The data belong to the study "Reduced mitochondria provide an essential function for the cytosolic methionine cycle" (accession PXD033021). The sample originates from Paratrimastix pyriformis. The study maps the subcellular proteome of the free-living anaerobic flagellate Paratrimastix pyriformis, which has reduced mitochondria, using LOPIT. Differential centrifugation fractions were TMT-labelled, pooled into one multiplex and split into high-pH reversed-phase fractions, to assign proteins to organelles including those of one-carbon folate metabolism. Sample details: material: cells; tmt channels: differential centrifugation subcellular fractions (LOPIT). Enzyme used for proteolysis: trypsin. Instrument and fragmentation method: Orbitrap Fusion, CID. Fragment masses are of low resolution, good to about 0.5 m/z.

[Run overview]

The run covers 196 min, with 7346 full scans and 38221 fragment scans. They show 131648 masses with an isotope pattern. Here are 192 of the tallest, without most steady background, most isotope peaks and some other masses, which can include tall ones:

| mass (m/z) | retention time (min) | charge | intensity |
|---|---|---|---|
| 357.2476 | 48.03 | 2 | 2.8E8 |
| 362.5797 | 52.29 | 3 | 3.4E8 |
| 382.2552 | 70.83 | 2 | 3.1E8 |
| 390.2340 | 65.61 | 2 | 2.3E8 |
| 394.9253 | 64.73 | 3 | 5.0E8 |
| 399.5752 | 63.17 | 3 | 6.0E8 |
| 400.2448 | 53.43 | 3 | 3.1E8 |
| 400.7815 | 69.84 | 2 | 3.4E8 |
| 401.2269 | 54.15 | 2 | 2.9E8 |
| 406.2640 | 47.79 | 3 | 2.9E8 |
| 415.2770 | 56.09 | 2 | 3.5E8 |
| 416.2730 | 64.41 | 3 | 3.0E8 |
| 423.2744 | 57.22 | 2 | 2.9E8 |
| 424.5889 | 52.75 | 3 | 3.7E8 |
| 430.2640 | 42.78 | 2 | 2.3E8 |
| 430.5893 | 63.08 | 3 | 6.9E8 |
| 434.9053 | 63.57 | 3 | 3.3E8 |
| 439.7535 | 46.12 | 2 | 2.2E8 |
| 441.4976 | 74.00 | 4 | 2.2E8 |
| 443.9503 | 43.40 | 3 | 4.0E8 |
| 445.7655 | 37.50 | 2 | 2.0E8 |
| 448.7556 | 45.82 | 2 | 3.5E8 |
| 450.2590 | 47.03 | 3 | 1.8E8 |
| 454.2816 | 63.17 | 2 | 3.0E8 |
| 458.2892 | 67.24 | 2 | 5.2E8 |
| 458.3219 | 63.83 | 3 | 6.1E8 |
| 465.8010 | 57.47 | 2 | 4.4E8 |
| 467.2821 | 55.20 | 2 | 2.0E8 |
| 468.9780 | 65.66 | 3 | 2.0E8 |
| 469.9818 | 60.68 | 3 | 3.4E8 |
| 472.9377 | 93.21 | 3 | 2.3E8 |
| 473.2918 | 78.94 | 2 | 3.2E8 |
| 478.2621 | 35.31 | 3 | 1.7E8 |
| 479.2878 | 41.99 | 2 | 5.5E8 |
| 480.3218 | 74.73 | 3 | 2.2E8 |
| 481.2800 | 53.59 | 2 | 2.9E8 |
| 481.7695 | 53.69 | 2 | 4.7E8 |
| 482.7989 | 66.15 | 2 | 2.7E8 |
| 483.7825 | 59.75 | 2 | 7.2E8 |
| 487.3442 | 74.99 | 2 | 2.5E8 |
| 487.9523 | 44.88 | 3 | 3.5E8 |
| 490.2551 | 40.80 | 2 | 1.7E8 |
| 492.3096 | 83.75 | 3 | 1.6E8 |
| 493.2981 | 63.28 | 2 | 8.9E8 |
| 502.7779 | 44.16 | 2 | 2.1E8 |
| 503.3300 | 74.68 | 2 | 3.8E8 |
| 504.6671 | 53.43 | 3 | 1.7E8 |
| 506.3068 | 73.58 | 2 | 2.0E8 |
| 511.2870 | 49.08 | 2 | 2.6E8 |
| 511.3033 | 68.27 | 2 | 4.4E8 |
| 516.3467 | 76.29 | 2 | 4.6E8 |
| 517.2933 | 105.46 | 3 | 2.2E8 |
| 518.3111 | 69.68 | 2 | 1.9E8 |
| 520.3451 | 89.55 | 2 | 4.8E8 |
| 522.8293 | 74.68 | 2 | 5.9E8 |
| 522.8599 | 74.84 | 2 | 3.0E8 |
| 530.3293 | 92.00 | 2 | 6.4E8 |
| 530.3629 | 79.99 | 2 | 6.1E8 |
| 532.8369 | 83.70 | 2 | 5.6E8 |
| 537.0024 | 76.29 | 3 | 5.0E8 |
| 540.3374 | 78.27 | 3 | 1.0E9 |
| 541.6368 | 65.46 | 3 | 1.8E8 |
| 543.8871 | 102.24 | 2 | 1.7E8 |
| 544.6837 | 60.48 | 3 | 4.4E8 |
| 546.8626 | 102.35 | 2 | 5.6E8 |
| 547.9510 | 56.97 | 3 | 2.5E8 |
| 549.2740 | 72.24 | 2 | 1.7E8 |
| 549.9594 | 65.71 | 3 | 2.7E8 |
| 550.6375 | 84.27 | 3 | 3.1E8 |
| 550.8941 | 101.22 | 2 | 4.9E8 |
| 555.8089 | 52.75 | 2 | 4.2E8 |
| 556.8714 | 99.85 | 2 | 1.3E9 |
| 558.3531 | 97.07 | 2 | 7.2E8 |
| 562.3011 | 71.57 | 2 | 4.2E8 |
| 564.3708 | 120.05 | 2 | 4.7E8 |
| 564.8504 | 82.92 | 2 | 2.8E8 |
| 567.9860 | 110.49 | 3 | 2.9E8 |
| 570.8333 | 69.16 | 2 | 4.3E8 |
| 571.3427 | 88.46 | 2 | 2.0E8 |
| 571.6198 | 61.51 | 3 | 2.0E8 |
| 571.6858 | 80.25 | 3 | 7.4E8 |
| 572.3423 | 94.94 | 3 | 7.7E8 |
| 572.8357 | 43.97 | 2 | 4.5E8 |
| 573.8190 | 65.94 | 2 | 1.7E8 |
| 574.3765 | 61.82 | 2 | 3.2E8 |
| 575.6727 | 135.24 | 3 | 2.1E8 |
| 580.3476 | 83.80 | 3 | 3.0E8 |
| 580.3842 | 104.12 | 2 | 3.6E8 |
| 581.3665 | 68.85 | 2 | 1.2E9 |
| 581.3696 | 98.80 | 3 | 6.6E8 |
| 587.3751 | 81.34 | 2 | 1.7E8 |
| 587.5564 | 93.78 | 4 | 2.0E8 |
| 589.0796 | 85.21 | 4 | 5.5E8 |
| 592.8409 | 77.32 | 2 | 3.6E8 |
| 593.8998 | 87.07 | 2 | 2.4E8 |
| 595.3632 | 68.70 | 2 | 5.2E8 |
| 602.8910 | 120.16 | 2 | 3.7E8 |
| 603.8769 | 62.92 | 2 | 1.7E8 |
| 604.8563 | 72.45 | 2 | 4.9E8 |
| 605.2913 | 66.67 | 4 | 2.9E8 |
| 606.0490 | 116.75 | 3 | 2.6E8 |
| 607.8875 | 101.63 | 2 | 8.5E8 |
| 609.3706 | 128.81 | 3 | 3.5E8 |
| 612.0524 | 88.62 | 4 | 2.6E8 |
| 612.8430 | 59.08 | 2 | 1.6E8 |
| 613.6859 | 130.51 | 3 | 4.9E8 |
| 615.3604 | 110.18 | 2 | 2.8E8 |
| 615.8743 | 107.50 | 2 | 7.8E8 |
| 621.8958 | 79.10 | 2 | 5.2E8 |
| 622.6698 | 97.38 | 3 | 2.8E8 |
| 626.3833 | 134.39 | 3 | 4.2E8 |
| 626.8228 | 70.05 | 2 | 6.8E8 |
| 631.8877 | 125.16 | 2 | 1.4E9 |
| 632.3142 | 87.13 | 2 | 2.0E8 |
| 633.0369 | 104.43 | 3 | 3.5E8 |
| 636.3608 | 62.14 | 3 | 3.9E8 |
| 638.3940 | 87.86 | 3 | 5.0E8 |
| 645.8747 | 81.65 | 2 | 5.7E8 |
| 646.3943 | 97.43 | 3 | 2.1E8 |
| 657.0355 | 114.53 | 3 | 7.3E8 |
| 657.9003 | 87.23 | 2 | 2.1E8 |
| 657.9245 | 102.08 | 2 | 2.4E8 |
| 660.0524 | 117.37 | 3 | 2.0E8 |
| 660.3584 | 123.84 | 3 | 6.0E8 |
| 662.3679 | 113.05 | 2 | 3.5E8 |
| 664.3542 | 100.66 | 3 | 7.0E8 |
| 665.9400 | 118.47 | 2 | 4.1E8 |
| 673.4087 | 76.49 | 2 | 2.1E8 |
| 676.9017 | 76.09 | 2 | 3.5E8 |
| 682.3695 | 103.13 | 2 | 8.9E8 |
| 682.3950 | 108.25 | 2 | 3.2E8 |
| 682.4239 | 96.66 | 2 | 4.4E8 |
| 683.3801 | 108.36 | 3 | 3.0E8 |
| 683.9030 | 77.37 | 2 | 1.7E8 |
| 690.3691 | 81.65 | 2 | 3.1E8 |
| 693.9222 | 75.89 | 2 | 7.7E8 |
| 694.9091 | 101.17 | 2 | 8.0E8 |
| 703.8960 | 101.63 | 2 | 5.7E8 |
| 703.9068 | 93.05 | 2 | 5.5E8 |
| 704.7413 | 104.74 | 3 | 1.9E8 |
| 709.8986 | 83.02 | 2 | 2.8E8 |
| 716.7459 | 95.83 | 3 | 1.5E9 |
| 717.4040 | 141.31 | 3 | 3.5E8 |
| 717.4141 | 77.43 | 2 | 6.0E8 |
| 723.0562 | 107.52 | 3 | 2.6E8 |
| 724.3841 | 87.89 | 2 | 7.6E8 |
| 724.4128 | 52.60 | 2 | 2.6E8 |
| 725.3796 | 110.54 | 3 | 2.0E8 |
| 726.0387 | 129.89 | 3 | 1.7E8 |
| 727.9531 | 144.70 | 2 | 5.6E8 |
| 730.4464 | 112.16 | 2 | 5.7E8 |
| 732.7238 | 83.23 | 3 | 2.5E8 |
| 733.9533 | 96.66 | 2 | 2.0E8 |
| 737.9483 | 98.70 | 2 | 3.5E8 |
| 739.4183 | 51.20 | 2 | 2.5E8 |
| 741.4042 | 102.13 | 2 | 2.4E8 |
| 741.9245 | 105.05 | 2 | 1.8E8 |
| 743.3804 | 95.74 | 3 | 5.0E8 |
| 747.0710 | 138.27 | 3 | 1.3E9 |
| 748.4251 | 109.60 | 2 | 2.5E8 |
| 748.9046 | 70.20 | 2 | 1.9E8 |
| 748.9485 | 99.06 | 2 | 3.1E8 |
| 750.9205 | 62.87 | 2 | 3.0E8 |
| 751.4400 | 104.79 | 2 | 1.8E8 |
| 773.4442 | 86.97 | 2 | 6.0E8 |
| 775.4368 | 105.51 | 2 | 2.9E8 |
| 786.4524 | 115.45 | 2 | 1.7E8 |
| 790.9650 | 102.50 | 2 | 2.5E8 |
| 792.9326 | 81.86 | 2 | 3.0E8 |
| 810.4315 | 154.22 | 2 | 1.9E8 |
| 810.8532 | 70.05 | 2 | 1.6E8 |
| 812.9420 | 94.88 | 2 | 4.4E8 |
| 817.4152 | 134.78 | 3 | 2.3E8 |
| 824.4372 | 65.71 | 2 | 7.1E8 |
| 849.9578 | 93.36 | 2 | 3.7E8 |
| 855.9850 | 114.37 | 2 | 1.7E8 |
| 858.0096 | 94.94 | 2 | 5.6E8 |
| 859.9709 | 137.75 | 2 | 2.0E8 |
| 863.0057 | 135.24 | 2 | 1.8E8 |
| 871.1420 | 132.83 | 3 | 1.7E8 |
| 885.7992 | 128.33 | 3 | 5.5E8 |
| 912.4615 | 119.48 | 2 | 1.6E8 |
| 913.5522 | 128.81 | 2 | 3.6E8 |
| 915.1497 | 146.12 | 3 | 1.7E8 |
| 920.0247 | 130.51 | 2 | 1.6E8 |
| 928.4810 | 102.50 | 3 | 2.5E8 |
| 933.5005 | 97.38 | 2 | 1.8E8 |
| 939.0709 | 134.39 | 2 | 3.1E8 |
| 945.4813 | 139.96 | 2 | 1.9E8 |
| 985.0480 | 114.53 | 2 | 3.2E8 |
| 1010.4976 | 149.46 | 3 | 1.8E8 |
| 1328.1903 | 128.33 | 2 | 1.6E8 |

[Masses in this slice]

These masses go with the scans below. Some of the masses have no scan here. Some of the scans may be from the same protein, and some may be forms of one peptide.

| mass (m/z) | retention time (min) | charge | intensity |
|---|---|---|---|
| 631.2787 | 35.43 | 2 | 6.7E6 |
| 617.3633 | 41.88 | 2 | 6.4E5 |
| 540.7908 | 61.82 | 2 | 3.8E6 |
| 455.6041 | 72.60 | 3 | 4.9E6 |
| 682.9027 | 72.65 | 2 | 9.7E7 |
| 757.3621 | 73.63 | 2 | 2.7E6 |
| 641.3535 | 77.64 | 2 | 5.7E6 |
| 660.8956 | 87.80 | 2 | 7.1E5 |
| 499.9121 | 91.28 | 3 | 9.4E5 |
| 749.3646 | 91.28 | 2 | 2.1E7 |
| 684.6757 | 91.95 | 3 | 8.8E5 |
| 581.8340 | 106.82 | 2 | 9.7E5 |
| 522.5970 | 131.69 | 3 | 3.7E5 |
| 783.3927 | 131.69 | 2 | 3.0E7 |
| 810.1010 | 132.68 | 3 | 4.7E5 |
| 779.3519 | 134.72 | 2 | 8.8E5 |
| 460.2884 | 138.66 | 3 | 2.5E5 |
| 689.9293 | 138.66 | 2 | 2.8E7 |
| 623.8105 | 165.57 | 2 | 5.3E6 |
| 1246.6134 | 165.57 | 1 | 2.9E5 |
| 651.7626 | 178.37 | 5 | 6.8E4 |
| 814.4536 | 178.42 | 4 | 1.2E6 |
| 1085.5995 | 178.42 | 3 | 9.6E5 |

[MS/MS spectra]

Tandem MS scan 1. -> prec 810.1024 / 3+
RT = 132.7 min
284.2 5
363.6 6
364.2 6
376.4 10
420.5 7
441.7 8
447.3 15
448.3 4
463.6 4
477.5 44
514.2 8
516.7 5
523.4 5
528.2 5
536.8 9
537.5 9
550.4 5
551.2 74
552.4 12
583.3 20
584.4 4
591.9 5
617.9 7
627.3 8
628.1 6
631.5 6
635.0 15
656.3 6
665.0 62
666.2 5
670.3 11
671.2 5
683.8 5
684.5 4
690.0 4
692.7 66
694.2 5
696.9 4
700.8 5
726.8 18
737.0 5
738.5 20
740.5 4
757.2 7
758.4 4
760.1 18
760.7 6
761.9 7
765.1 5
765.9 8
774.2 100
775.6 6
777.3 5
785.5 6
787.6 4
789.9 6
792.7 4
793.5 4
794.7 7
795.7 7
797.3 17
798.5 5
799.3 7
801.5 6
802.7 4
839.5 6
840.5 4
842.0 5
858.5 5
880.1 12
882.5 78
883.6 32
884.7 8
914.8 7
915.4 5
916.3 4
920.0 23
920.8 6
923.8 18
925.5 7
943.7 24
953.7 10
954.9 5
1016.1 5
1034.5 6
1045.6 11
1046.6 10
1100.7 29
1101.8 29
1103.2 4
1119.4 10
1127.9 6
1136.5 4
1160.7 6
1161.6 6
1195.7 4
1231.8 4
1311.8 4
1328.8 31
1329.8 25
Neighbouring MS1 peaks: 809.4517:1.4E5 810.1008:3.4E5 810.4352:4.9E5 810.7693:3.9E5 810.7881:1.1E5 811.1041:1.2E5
Candidate: (tmt)-FHIVLNFPADYPDSPPTLR (confidence 0.99)
From: Ubiquitinconjugating enzyme subfamily protein (PAPYR_6789, A0ABQ8UK41)
Assignments: 583.3 (y5), 670.3 (y6), 785.5 (y7), 882.5 (y8), 441.7 (y8²⁺), 1045.6 (y9), 523.4 (y9²⁺), 1160.7 (y10), 1328.8 (y12), 665.0 (y12²⁺), 738.5 (y13²⁺), 514.2 (b2), 839.5 (b5), 953.7 (b6), 477.5 (b6²⁺), 1100.7 (b7), 551.2 (b7²⁺), 635.0 (b9²⁺), 692.7 (b10²⁺), 774.2 (b11²⁺), 880.1 (b13²⁺), 923.8 (b14²⁺), 584.4 (y5 iso1), 671.2 (y6 iso1), 883.6 (y8 iso1), 1329.8 (y12 iso1)

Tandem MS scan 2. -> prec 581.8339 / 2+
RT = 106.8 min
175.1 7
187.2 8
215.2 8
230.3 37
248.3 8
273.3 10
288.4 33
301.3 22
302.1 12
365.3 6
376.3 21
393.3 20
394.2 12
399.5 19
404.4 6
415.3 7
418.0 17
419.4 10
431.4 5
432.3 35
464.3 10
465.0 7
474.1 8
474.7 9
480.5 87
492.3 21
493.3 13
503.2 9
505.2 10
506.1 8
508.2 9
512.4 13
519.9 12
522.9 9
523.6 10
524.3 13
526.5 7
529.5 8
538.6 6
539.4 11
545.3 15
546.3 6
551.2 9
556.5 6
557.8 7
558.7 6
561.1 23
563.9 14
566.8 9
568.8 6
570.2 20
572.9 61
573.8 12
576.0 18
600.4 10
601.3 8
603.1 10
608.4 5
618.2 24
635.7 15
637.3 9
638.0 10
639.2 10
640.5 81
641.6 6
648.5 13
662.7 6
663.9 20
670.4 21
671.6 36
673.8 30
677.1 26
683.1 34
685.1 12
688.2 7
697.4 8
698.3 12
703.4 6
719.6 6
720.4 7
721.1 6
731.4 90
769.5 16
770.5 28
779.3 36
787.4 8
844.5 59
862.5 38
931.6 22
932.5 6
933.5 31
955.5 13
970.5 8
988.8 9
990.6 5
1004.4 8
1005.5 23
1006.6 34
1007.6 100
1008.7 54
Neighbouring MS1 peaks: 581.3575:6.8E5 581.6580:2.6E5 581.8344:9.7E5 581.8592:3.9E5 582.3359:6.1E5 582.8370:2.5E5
Candidate: (tmt)-AMWLISGR (confidence 0.98)
From: Ubiquitinconjugating enzyme subfamily protein (PAPYR_6789, A0ABQ8UK41)
Assignments: 175.1 (y1), 545.3 (y5), 731.4 (y6), 862.5 (y7), 301.3 (b1), 618.2 (b3), 844.5 (b5), 931.6 (b6), 600.4 (b3-H2O), 970.5 (b7-H2O), 404.4 (a2), 703.4 (a4), 273.3 (a1 or y5²⁺), 432.3 (y4 or b2), 572.9 (precursor-H2O²⁺), 546.3 (y5 iso1), 932.5 (b6 iso1)

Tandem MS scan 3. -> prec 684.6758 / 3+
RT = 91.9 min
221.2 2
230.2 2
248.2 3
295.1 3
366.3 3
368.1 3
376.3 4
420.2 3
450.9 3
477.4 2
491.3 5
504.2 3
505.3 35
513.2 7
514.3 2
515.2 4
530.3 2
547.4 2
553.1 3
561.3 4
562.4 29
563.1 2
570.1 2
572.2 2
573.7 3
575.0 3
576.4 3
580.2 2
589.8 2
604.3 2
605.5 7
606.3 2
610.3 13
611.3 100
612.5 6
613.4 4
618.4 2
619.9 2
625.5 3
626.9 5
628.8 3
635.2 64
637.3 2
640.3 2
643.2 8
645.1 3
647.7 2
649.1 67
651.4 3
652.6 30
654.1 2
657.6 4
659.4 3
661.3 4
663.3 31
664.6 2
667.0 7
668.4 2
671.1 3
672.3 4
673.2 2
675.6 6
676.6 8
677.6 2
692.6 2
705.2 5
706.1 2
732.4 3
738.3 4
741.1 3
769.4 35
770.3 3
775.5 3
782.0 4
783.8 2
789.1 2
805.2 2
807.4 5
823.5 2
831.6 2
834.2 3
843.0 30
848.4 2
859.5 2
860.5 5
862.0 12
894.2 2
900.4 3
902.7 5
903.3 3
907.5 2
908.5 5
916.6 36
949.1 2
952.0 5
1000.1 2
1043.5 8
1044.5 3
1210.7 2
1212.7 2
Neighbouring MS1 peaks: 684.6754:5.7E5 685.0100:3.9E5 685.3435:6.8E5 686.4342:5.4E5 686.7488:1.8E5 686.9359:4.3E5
Candidate: (tmt)-HK(tmt)DAVPDMGQFM(ox)AM (confidence 0.98)
From: Ubiquitinconjugating enzyme subfamily protein (PAPYR_6789, A0ABQ8UK41)
Assignments: 221.2 (y2), 368.1 (y3), 515.2 (y4), 643.2 (y5), 1043.5 (y9), 505.3 (b5²⁺), 611.3 (b7²⁺), 676.6 (b8²⁺), 769.4 (b10²⁺), 843.0 (b11²⁺), 562.4 (b11³⁺), 916.6 (b12²⁺), 635.2 (b13³⁺), 1044.5 (y9 iso1)

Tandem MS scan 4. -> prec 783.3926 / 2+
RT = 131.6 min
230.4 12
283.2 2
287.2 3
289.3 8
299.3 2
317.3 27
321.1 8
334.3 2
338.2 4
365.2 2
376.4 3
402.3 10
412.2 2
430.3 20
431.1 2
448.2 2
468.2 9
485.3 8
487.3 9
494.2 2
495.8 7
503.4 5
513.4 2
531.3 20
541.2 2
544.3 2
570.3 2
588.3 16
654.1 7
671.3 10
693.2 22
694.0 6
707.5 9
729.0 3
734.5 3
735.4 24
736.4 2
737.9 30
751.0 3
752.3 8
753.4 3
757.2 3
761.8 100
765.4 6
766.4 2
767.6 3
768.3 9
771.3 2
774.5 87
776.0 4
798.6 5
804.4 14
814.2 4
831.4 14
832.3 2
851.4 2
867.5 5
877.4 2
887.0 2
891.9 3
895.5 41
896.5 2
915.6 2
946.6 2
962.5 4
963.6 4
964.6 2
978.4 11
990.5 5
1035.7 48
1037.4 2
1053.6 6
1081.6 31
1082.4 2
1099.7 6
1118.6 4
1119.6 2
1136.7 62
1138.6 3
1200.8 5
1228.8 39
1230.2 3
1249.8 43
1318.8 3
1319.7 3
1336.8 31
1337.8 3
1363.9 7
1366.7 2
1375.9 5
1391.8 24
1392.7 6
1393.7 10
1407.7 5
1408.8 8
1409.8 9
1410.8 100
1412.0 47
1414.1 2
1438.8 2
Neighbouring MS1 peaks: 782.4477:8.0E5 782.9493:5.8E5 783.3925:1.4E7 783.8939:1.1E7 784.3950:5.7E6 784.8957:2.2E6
Candidate: (tmt)-SLTGFC(cam)WFYR (confidence 0.99)
From: Ubiquitinconjugating enzyme subfamily protein (PAPYR_6789, A0ABQ8UK41)
Assignments: 338.2 (y2), 485.3 (y3), 671.3 (y4), 831.4 (y5), 978.4 (y6), 1035.7 (y7), 1136.7 (y8), 1249.8 (y9), 317.3 (b1), 430.3 (b2), 531.3 (b3), 588.3 (b4), 735.4 (b5), 895.5 (b6), 1081.6 (b7), 1228.8 (b8), 1391.8 (b9), 321.1 (y2-NH3), 468.2 (y3-NH3), 1118.6 (y8-H2O), 289.3 (a1), 402.3 (a2), 503.4 (a3), 707.5 (a5), 867.5 (a6), 1053.6 (a7), 774.5 (precursor-H2O²⁺), 736.4 (b5 iso1), 832.3 (y5 iso1), 896.5 (b6 iso1), 1392.7 (b9 iso1)

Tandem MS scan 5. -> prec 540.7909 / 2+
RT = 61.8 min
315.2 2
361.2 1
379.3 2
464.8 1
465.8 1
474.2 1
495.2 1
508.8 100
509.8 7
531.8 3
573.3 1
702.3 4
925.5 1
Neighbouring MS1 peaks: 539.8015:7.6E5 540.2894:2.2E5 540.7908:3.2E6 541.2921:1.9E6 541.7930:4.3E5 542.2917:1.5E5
Candidate: (tmt)-MLVEM(ox)GR (confidence 0.90)
From: Ubiquitinconjugating enzyme subfamily protein (PAPYR_6789, A0ABQ8UK41)
Assignments: 531.8 (precursor-H2O²⁺)

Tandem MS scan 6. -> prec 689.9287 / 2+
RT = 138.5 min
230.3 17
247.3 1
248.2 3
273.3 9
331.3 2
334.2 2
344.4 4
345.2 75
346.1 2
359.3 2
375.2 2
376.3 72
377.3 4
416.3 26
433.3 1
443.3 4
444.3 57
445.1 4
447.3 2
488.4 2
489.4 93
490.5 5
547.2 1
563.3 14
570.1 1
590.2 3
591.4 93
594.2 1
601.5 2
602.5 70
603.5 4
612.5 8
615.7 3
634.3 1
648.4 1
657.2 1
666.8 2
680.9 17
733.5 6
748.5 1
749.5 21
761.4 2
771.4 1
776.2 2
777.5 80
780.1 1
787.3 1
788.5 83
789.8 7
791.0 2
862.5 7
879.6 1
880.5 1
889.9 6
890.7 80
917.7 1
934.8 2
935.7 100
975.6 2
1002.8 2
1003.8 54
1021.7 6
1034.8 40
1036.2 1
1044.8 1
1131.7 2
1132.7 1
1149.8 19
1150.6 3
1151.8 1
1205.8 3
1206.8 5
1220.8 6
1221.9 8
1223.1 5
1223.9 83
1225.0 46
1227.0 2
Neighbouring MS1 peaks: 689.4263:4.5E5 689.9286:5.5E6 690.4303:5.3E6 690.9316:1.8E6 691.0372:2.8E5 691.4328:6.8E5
Candidate: (tmt)-DVFWIIK(tmt) (confidence 0.99)
From: Ubiquitinconjugating enzyme subfamily protein (PAPYR_6789, A0ABQ8UK41)
Assignments: 376.3 (y1), 489.4 (y2), 602.5 (y3), 788.5 (y4), 935.7 (y5), 1034.8 (y6), 345.2 (b1), 444.3 (b2), 591.4 (b3), 777.5 (b4), 890.7 (b5), 359.3 (y1-NH3), 416.3 (a2), 563.3 (a3), 749.5 (a4), 862.5 (a5), 975.6 (a6), 680.9 (precursor-H2O²⁺), 377.3 (y1 iso1), 445.1 (b2 iso1), 490.5 (y2 iso1), 603.5 (y3 iso1)

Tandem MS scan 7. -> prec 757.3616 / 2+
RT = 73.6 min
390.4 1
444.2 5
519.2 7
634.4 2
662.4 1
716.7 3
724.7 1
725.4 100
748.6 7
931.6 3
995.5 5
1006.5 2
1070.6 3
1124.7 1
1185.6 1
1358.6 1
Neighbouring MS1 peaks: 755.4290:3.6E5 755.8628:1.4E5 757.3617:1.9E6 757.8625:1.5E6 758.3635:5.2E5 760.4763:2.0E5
Candidate: (tmt)-VDAFM(ox)ADETNR (confidence 0.99)
From: Ubiquitinconjugating enzyme subfamily protein (PAPYR_6789, A0ABQ8UK41)
Assignments: 390.4 (y3), 519.2 (y4), 1070.6 (y9), 1185.6 (y10), 444.2 (b2), 662.4 (b4), 995.5 (b7), 1124.7 (b8), 748.6 (precursor-H2O²⁺)

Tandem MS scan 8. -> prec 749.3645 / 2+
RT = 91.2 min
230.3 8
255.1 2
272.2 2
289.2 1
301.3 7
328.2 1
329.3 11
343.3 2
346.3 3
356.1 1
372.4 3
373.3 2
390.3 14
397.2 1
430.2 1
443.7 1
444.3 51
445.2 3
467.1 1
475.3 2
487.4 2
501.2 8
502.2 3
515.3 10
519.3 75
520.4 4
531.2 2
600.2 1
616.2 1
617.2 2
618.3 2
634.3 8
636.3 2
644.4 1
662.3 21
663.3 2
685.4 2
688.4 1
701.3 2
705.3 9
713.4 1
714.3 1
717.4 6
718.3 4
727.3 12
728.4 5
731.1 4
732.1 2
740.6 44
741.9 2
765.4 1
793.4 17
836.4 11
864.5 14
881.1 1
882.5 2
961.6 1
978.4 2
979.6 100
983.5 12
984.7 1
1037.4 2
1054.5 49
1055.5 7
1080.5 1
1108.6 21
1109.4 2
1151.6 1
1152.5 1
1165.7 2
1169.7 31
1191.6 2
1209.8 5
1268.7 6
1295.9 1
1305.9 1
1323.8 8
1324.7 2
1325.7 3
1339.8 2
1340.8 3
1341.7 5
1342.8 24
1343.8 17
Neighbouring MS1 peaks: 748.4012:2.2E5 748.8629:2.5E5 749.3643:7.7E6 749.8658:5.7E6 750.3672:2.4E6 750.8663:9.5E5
Against scan 7, this peptide measures about 15.99 Da lighter. Shared peaks include that scan's b2, b4, y3 and y4. Shifted by that mass: scan 7's b7 to 979.6, b8 to 1108.6, y9 to 1054.5, y10 to 1169.7.
Candidate: (tmt)-VDAFMADETNR (confidence 0.99)
From: Ubiquitinconjugating enzyme subfamily protein (PAPYR_6789, A0ABQ8UK41)
Assignments: 390.3 (y3), 519.3 (y4), 634.3 (y5), 705.3 (y6), 836.4 (y7), 983.5 (y8), 1054.5 (y9), 1169.7 (y10), 329.3 (b1), 444.3 (b2), 515.3 (b3), 662.3 (b4), 793.4 (b5), 864.5 (b6), 979.6 (b7), 1108.6 (b8), 1209.8 (b9), 1323.8 (b10), 501.2 (y4-H2O), 1191.6 (b9-H2O), 301.3 (a1), 740.6 (precursor-H2O²⁺), 445.2 (b2 iso1), 520.4 (y4 iso1), 663.3 (b4 iso1), 1055.5 (y9 iso1), 1109.4 (b8 iso1), 1324.7 (b10 iso1)

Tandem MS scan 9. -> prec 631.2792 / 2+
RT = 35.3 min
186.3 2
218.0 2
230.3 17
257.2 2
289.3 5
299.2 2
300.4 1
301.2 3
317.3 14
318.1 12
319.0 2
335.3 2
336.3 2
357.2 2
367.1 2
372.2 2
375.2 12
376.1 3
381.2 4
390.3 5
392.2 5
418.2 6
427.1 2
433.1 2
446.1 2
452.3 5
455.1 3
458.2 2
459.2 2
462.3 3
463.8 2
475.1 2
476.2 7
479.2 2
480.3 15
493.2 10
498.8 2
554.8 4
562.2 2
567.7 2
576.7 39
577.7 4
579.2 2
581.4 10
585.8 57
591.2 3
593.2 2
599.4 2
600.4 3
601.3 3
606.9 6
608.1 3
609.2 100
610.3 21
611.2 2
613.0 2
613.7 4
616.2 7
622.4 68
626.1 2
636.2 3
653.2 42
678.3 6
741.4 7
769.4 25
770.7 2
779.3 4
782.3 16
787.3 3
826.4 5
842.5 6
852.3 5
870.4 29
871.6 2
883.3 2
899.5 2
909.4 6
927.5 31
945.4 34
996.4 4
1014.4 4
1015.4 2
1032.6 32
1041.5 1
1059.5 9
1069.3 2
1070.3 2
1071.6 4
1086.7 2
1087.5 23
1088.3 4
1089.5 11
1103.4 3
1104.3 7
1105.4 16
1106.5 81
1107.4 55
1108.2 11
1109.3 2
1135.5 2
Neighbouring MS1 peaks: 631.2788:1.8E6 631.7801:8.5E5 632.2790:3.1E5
Candidate: (tmt)-SYEC(cam)TGC(cam)R (confidence 0.99)
From: Ubiquitinconjugating enzyme subfamily protein (PAPYR_6789, A0ABQ8UK41)
Assignments: 392.2 (y3), 493.2 (y4), 653.2 (y5), 782.3 (y6), 945.4 (y7), 317.3 (b1), 480.3 (b2), 609.2 (b3), 769.4 (b4), 870.4 (b5), 927.5 (b6), 1087.5 (b7), 375.2 (y3-NH3), 636.2 (y5-NH3), 462.3 (b2-H2O), 852.3 (b5-H2O), 909.4 (b6-H2O), 289.3 (a1), 452.3 (a2), 581.4 (a3), 741.4 (a4), 842.5 (a5), 899.5 (a6), 1059.5 (a7), 622.4 (precursor-H2O²⁺), 376.1 (y3-NH3 iso1), 610.3 (b3 iso1), 1088.3 (b7 iso1)

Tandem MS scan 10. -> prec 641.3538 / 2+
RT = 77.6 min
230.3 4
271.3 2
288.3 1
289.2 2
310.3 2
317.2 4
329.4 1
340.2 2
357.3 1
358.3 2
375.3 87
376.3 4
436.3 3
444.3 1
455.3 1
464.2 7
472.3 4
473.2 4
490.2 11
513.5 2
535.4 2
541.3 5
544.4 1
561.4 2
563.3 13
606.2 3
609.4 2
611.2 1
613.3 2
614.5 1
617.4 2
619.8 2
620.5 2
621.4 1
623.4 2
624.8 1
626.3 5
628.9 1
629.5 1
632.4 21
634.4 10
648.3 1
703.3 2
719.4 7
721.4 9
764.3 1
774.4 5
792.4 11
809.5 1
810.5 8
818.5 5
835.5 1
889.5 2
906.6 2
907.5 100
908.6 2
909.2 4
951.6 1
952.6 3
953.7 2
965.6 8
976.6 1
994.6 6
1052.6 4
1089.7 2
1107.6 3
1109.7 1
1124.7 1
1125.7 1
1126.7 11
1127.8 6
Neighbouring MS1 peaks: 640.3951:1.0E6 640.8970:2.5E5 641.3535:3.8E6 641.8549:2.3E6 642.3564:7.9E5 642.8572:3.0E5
Candidate: (tmt)-SFVASAN(deam)SLR (confidence 0.99)
From: Ubiquitinconjugating enzyme subfamily protein (PAPYR_6789, A0ABQ8UK41)
Assignments: 375.3 (y3), 490.2 (y4), 719.4 (y7), 818.5 (y8), 965.6 (y9), 317.2 (b1), 464.2 (b2), 563.3 (b3), 634.4 (b4), 721.4 (b5), 792.4 (b6), 907.5 (b7), 994.6 (b8), 1107.6 (b9), 358.3 (y3-NH3), 472.3 (y4-H2O), 473.2 (y4-NH3), 774.4 (b6-H2O), 889.5 (b7-H2O), 436.3 (a2), 535.4 (a3), 632.4 (precursor-H2O²⁺), 376.3 (y3 iso1), 908.6 (b7 iso1)

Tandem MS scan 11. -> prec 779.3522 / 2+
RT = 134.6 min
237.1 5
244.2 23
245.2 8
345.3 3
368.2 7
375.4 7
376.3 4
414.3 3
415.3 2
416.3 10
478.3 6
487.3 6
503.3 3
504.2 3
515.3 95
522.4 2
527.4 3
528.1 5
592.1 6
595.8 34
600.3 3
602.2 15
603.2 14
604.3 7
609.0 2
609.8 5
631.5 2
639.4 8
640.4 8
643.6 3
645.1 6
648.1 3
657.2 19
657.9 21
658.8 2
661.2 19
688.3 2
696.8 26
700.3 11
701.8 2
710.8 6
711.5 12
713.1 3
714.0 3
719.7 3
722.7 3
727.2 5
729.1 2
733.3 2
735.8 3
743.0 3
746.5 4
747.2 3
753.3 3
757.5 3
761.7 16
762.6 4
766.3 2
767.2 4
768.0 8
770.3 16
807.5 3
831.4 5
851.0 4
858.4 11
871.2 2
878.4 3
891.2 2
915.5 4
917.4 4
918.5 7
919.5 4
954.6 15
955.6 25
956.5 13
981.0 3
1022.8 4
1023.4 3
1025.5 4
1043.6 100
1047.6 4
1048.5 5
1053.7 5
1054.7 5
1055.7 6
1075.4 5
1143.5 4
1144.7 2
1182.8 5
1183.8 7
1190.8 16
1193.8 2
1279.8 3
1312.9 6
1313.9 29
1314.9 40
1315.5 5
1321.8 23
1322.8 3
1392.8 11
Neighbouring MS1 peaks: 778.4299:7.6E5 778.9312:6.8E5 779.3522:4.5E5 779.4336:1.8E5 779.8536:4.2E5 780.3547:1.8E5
Candidate: (tmt)-DAVPDMGQFMAM(ox) (confidence 0.99)
From: Ubiquitinconjugating enzyme subfamily protein (PAPYR_6789, A0ABQ8UK41)
Assignments: 237.1 (y2), 368.2 (y3), 700.3 (y6), 831.4 (y7), 345.3 (b1), 416.3 (b2), 858.4 (b6), 915.5 (b7), 1190.8 (b9), 1321.8 (b10), 1392.8 (b11), 515.3 (y4 or b3), 1043.6 (y9 or b8), 770.3 (precursor-H2O²⁺), 1322.8 (b10 iso1)

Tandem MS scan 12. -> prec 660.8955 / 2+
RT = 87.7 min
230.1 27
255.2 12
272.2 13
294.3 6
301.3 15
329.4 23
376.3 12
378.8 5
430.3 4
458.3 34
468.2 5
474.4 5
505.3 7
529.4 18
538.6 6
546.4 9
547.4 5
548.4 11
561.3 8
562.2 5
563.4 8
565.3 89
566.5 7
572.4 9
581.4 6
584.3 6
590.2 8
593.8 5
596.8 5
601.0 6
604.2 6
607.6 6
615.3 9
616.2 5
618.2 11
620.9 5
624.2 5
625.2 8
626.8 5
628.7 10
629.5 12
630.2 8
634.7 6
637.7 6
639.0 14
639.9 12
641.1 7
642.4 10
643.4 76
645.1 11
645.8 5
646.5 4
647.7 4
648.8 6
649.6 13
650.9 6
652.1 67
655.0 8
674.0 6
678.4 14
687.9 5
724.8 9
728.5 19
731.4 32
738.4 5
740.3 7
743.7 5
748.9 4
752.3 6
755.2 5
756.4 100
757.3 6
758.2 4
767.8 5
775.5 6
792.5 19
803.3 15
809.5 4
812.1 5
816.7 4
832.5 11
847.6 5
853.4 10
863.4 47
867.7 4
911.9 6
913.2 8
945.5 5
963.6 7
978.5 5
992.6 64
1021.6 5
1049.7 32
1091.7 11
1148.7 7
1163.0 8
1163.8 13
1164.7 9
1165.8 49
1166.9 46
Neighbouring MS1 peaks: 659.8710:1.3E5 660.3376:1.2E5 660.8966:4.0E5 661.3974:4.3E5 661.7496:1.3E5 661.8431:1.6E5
Candidate: (tmt)-VEANLPPVPR (confidence 0.99)
From: Ubiquitinconjugating enzyme subfamily protein (PAPYR_6789, A0ABQ8UK41)
Assignments: 272.2 (y2), 565.3 (y5), 678.4 (y6), 792.5 (y7), 863.4 (y8), 992.6 (y9), 329.4 (b1), 458.3 (b2), 529.4 (b3), 643.4 (b4), 756.4 (b5), 853.4 (b6), 1049.7 (b8), 255.2 (y2-NH3), 775.5 (y7-NH3), 738.4 (b5-H2O), 301.3 (a1), 430.3 (a2), 728.5 (a5), 1021.6 (a8), 652.1 (precursor-H2O²⁺), 566.5 (y5 iso1), 757.3 (b5 iso1)

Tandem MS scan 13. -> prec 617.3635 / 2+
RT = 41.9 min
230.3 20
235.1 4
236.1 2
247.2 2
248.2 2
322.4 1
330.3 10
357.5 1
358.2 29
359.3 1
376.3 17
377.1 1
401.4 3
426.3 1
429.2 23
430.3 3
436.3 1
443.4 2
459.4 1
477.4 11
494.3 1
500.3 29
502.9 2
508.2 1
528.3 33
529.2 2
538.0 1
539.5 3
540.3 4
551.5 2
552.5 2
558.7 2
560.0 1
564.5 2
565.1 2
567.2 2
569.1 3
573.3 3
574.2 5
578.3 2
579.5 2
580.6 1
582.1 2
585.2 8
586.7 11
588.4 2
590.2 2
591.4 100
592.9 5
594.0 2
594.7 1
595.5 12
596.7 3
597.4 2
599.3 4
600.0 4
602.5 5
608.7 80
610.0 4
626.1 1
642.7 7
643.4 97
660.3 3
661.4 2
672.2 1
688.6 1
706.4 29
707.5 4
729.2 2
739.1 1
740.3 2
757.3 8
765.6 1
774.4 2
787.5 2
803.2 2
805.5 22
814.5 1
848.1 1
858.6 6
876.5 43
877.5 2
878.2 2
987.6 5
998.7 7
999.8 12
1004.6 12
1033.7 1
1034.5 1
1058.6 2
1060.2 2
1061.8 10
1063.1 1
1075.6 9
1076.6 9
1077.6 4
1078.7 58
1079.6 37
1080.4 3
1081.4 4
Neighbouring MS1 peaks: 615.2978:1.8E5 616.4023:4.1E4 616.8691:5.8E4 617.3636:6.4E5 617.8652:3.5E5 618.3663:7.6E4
Candidate: (tmt)-QAVDNTK(tmt) (confidence 0.99)
From: Ubiquitinconjugating enzyme subfamily protein (PAPYR_6789, A0ABQ8UK41)
Assignments: 376.3 (y1), 477.4 (y2), 591.4 (y3), 706.4 (y4), 805.5 (y5), 876.5 (y6), 358.2 (b1), 429.2 (b2), 528.3 (b3), 643.4 (b4), 757.3 (b5), 573.3 (y3-H2O), 574.2 (y3-NH3), 740.3 (b5-NH3), 330.3 (a1), 401.4 (a2), 500.3 (a3), 608.7 (precursor-H2O²⁺), 359.3 (b1 iso1), 430.3 (b2 iso1), 529.2 (b3 iso1), 707.5 (y4 iso1), 877.5 (y6 iso1)

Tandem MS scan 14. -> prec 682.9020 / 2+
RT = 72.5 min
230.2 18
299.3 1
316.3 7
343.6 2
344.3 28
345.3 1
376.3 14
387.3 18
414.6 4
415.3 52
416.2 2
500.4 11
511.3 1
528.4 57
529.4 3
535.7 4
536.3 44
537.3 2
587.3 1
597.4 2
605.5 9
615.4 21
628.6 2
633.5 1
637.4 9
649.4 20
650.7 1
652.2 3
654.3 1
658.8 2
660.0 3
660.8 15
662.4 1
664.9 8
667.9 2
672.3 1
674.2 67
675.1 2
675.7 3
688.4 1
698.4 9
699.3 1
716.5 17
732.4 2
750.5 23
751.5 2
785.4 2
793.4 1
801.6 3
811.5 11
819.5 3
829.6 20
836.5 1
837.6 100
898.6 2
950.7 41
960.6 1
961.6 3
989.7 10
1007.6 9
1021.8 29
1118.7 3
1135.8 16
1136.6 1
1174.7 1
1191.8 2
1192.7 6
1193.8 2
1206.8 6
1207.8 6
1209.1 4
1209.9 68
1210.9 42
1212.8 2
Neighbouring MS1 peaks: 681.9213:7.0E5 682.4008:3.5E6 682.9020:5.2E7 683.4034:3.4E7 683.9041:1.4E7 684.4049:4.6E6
Candidate: (tmt)-NAISTIC(cam)K(tmt) (confidence 0.99)
From: Ubiquitinconjugating enzyme subfamily protein (PAPYR_6789, A0ABQ8UK41)
Assignments: 376.3 (y1), 536.3 (y2), 649.4 (y3), 750.5 (y4), 837.6 (y5), 950.7 (y6), 1021.8 (y7), 344.3 (b1), 415.3 (b2), 528.4 (b3), 615.4 (b4), 716.5 (b5), 829.6 (b6), 989.7 (b7), 819.5 (y5-H2O), 698.4 (b5-H2O), 811.5 (b6-H2O), 316.3 (a1), 387.3 (a2), 500.4 (a3), 801.6 (a6), 961.6 (a7), 674.2 (precursor-H2O²⁺), 416.2 (b2 iso1), 529.4 (b3 iso1), 537.3 (y2 iso1), 699.3 (b5-H2O iso1), 751.5 (y4 iso1)

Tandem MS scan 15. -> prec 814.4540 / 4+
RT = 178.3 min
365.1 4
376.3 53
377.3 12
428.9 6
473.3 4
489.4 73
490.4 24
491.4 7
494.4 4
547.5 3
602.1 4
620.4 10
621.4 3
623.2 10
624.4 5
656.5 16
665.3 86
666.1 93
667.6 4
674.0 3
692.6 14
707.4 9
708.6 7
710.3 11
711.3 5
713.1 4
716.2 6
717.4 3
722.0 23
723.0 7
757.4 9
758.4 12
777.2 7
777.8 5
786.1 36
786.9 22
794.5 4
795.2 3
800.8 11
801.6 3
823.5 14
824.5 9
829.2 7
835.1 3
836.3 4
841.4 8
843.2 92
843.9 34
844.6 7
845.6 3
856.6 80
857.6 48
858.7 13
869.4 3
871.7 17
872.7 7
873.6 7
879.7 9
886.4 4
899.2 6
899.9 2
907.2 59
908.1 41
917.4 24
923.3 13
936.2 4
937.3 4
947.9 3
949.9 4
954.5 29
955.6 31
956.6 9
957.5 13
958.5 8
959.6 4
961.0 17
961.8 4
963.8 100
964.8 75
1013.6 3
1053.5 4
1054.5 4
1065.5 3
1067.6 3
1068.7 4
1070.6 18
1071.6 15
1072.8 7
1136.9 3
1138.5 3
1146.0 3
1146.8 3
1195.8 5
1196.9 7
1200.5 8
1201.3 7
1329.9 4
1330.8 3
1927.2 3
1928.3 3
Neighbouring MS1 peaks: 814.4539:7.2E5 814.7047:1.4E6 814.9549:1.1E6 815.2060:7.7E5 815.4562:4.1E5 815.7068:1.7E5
Candidate: (tmt)-FIGPLVPM(ox)LDENLGALPPAVEESMLK(tmt) (confidence 0.99)
From: Ubiquitinconjugating enzyme subfamily protein (PAPYR_6789, A0ABQ8UK41)
Assignments: 376.3 (y1), 489.4 (y2), 620.4 (y3), 707.4 (y4), 1329.9 (y10), 722.0 (y11²⁺), 786.1 (y13²⁺), 1927.2 (y16), 547.5 (b3), 757.4 (b5), 856.6 (b6), 843.2 (b13²⁺), 871.7 (b14²⁺), 907.2 (b15²⁺), 963.8 (b16²⁺), 1195.8 (b9-H2O), 954.5 (b16-H2O²⁺), 665.3 (y10²⁺ or b10²⁺), 621.4 (y3 iso1), 857.6 (b6 iso1), 1330.8 (y10 iso1), 1928.3 (y16 iso1)

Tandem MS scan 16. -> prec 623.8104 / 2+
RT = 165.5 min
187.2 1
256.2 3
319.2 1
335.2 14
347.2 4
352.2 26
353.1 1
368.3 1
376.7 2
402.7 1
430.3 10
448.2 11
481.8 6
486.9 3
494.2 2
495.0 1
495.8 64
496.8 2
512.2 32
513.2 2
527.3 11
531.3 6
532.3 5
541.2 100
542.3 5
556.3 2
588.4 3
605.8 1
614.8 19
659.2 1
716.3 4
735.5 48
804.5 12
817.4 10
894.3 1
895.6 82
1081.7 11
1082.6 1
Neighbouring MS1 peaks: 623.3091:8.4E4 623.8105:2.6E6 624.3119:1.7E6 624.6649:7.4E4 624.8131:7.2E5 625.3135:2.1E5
Against scan 4, the neutral mass is about 319.16 Da lighter. The peaks in common include that scan's b2, b3, b4, b5, b6 and b7. Shifted by that mass: that scan's y4 to 352.2 (y2 here), y5 to 512.2 (y3 here), y7 to 716.3 (y5 here), y8 to 817.4 (y6 here).
Candidate: (tmt)-SLTGFC(cam)WF (confidence 0.99)
From: Ubiquitinconjugating enzyme subfamily protein (PAPYR_6789, A0ABQ8UK41)
Assignments: 352.2 (y2), 512.2 (y3), 716.3 (y5), 817.4 (y6), 430.3 (b2), 531.3 (b3), 588.4 (b4), 735.5 (b5), 895.6 (b6), 1081.7 (b7), 335.2 (y2-NH3), 494.2 (y3-H2O), 614.8 (precursor-H2O²⁺), 353.1 (y2 iso1), 513.2 (y3 iso1), 1082.6 (b7 iso1)

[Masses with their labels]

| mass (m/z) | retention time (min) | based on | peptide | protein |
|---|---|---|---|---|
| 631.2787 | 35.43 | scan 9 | (tmt)-SYEC(cam)TGC(cam)R | Ubiquitinconjugating enzyme subfamily protein (A0ABQ8UK41) |
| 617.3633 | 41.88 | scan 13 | (tmt)-QAVDNTK(tmt) | Ubiquitinconjugating enzyme subfamily protein (A0ABQ8UK41) |
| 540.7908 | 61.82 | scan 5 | (tmt)-MLVEM(ox)GR | Ubiquitinconjugating enzyme subfamily protein (A0ABQ8UK41) |
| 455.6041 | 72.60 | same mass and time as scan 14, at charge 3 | (tmt)-NAISTIC(cam)K(tmt) | Ubiquitinconjugating enzyme subfamily protein (A0ABQ8UK41) |
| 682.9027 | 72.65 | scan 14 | (tmt)-NAISTIC(cam)K(tmt) | Ubiquitinconjugating enzyme subfamily protein (A0ABQ8UK41) |
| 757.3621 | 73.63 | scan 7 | (tmt)-VDAFM(ox)ADETNR | Ubiquitinconjugating enzyme subfamily protein (A0ABQ8UK41) |
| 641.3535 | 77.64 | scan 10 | (tmt)-SFVASAN(deam)SLR | Ubiquitinconjugating enzyme subfamily protein (A0ABQ8UK41) |
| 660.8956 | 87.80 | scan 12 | (tmt)-VEANLPPVPR | Ubiquitinconjugating enzyme subfamily protein (A0ABQ8UK41) |
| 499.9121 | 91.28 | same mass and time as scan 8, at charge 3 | (tmt)-VDAFMADETNR | Ubiquitinconjugating enzyme subfamily protein (A0ABQ8UK41) |
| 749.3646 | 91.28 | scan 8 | (tmt)-VDAFMADETNR | Ubiquitinconjugating enzyme subfamily protein (A0ABQ8UK41) |
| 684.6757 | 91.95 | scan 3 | (tmt)-HK(tmt)DAVPDMGQFM(ox)AM | Ubiquitinconjugating enzyme subfamily protein (A0ABQ8UK41) |
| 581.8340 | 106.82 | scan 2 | (tmt)-AMWLISGR | Ubiquitinconjugating enzyme subfamily protein (A0ABQ8UK41) |
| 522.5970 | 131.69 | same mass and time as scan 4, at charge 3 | (tmt)-SLTGFC(cam)WFYR | Ubiquitinconjugating enzyme subfamily protein (A0ABQ8UK41) |
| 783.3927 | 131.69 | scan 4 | (tmt)-SLTGFC(cam)WFYR | Ubiquitinconjugating enzyme subfamily protein (A0ABQ8UK41) |
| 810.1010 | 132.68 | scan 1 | (tmt)-FHIVLNFPADYPDSPPTLR | Ubiquitinconjugating enzyme subfamily protein (A0ABQ8UK41) |
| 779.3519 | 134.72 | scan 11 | (tmt)-DAVPDMGQFMAM(ox) | Ubiquitinconjugating enzyme subfamily protein (A0ABQ8UK41) |
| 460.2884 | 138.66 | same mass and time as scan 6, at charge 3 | (tmt)-DVFWIIK(tmt) | Ubiquitinconjugating enzyme subfamily protein (A0ABQ8UK41) |
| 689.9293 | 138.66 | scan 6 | (tmt)-DVFWIIK(tmt) | Ubiquitinconjugating enzyme subfamily protein (A0ABQ8UK41) |
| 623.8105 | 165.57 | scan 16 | (tmt)-SLTGFC(cam)WF | Ubiquitinconjugating enzyme subfamily protein (A0ABQ8UK41) |
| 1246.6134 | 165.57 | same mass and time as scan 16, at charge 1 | (tmt)-SLTGFC(cam)WF | Ubiquitinconjugating enzyme subfamily protein (A0ABQ8UK41) |
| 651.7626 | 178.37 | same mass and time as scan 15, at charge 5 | (tmt)-FIGPLVPM(ox)LDENLGALPPAVEESMLK(tmt) | Ubiquitinconjugating enzyme subfamily protein (A0ABQ8UK41) |
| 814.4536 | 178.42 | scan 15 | (tmt)-FIGPLVPM(ox)LDENLGALPPAVEESMLK(tmt) | Ubiquitinconjugating enzyme subfamily protein (A0ABQ8UK41) |
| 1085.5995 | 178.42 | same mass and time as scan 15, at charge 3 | (tmt)-FIGPLVPM(ox)LDENLGALPPAVEESMLK(tmt) | Ubiquitinconjugating enzyme subfamily protein (A0ABQ8UK41) |

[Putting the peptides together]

- Scans 1, 2, 3, 4, 5, 6, 7, 8, 9, 10, 11, 12, 13, 14, 15 and 16: 15 peptides of Ubiquitinconjugating enzyme subfamily protein (PAPYR_6789, A0ABQ8UK41). These scans cover residues 77-95, 161-175, 188-197, 285-292, 329-345, 358-388, 405-411, 437-446 and 458-483 of its 1479 residues.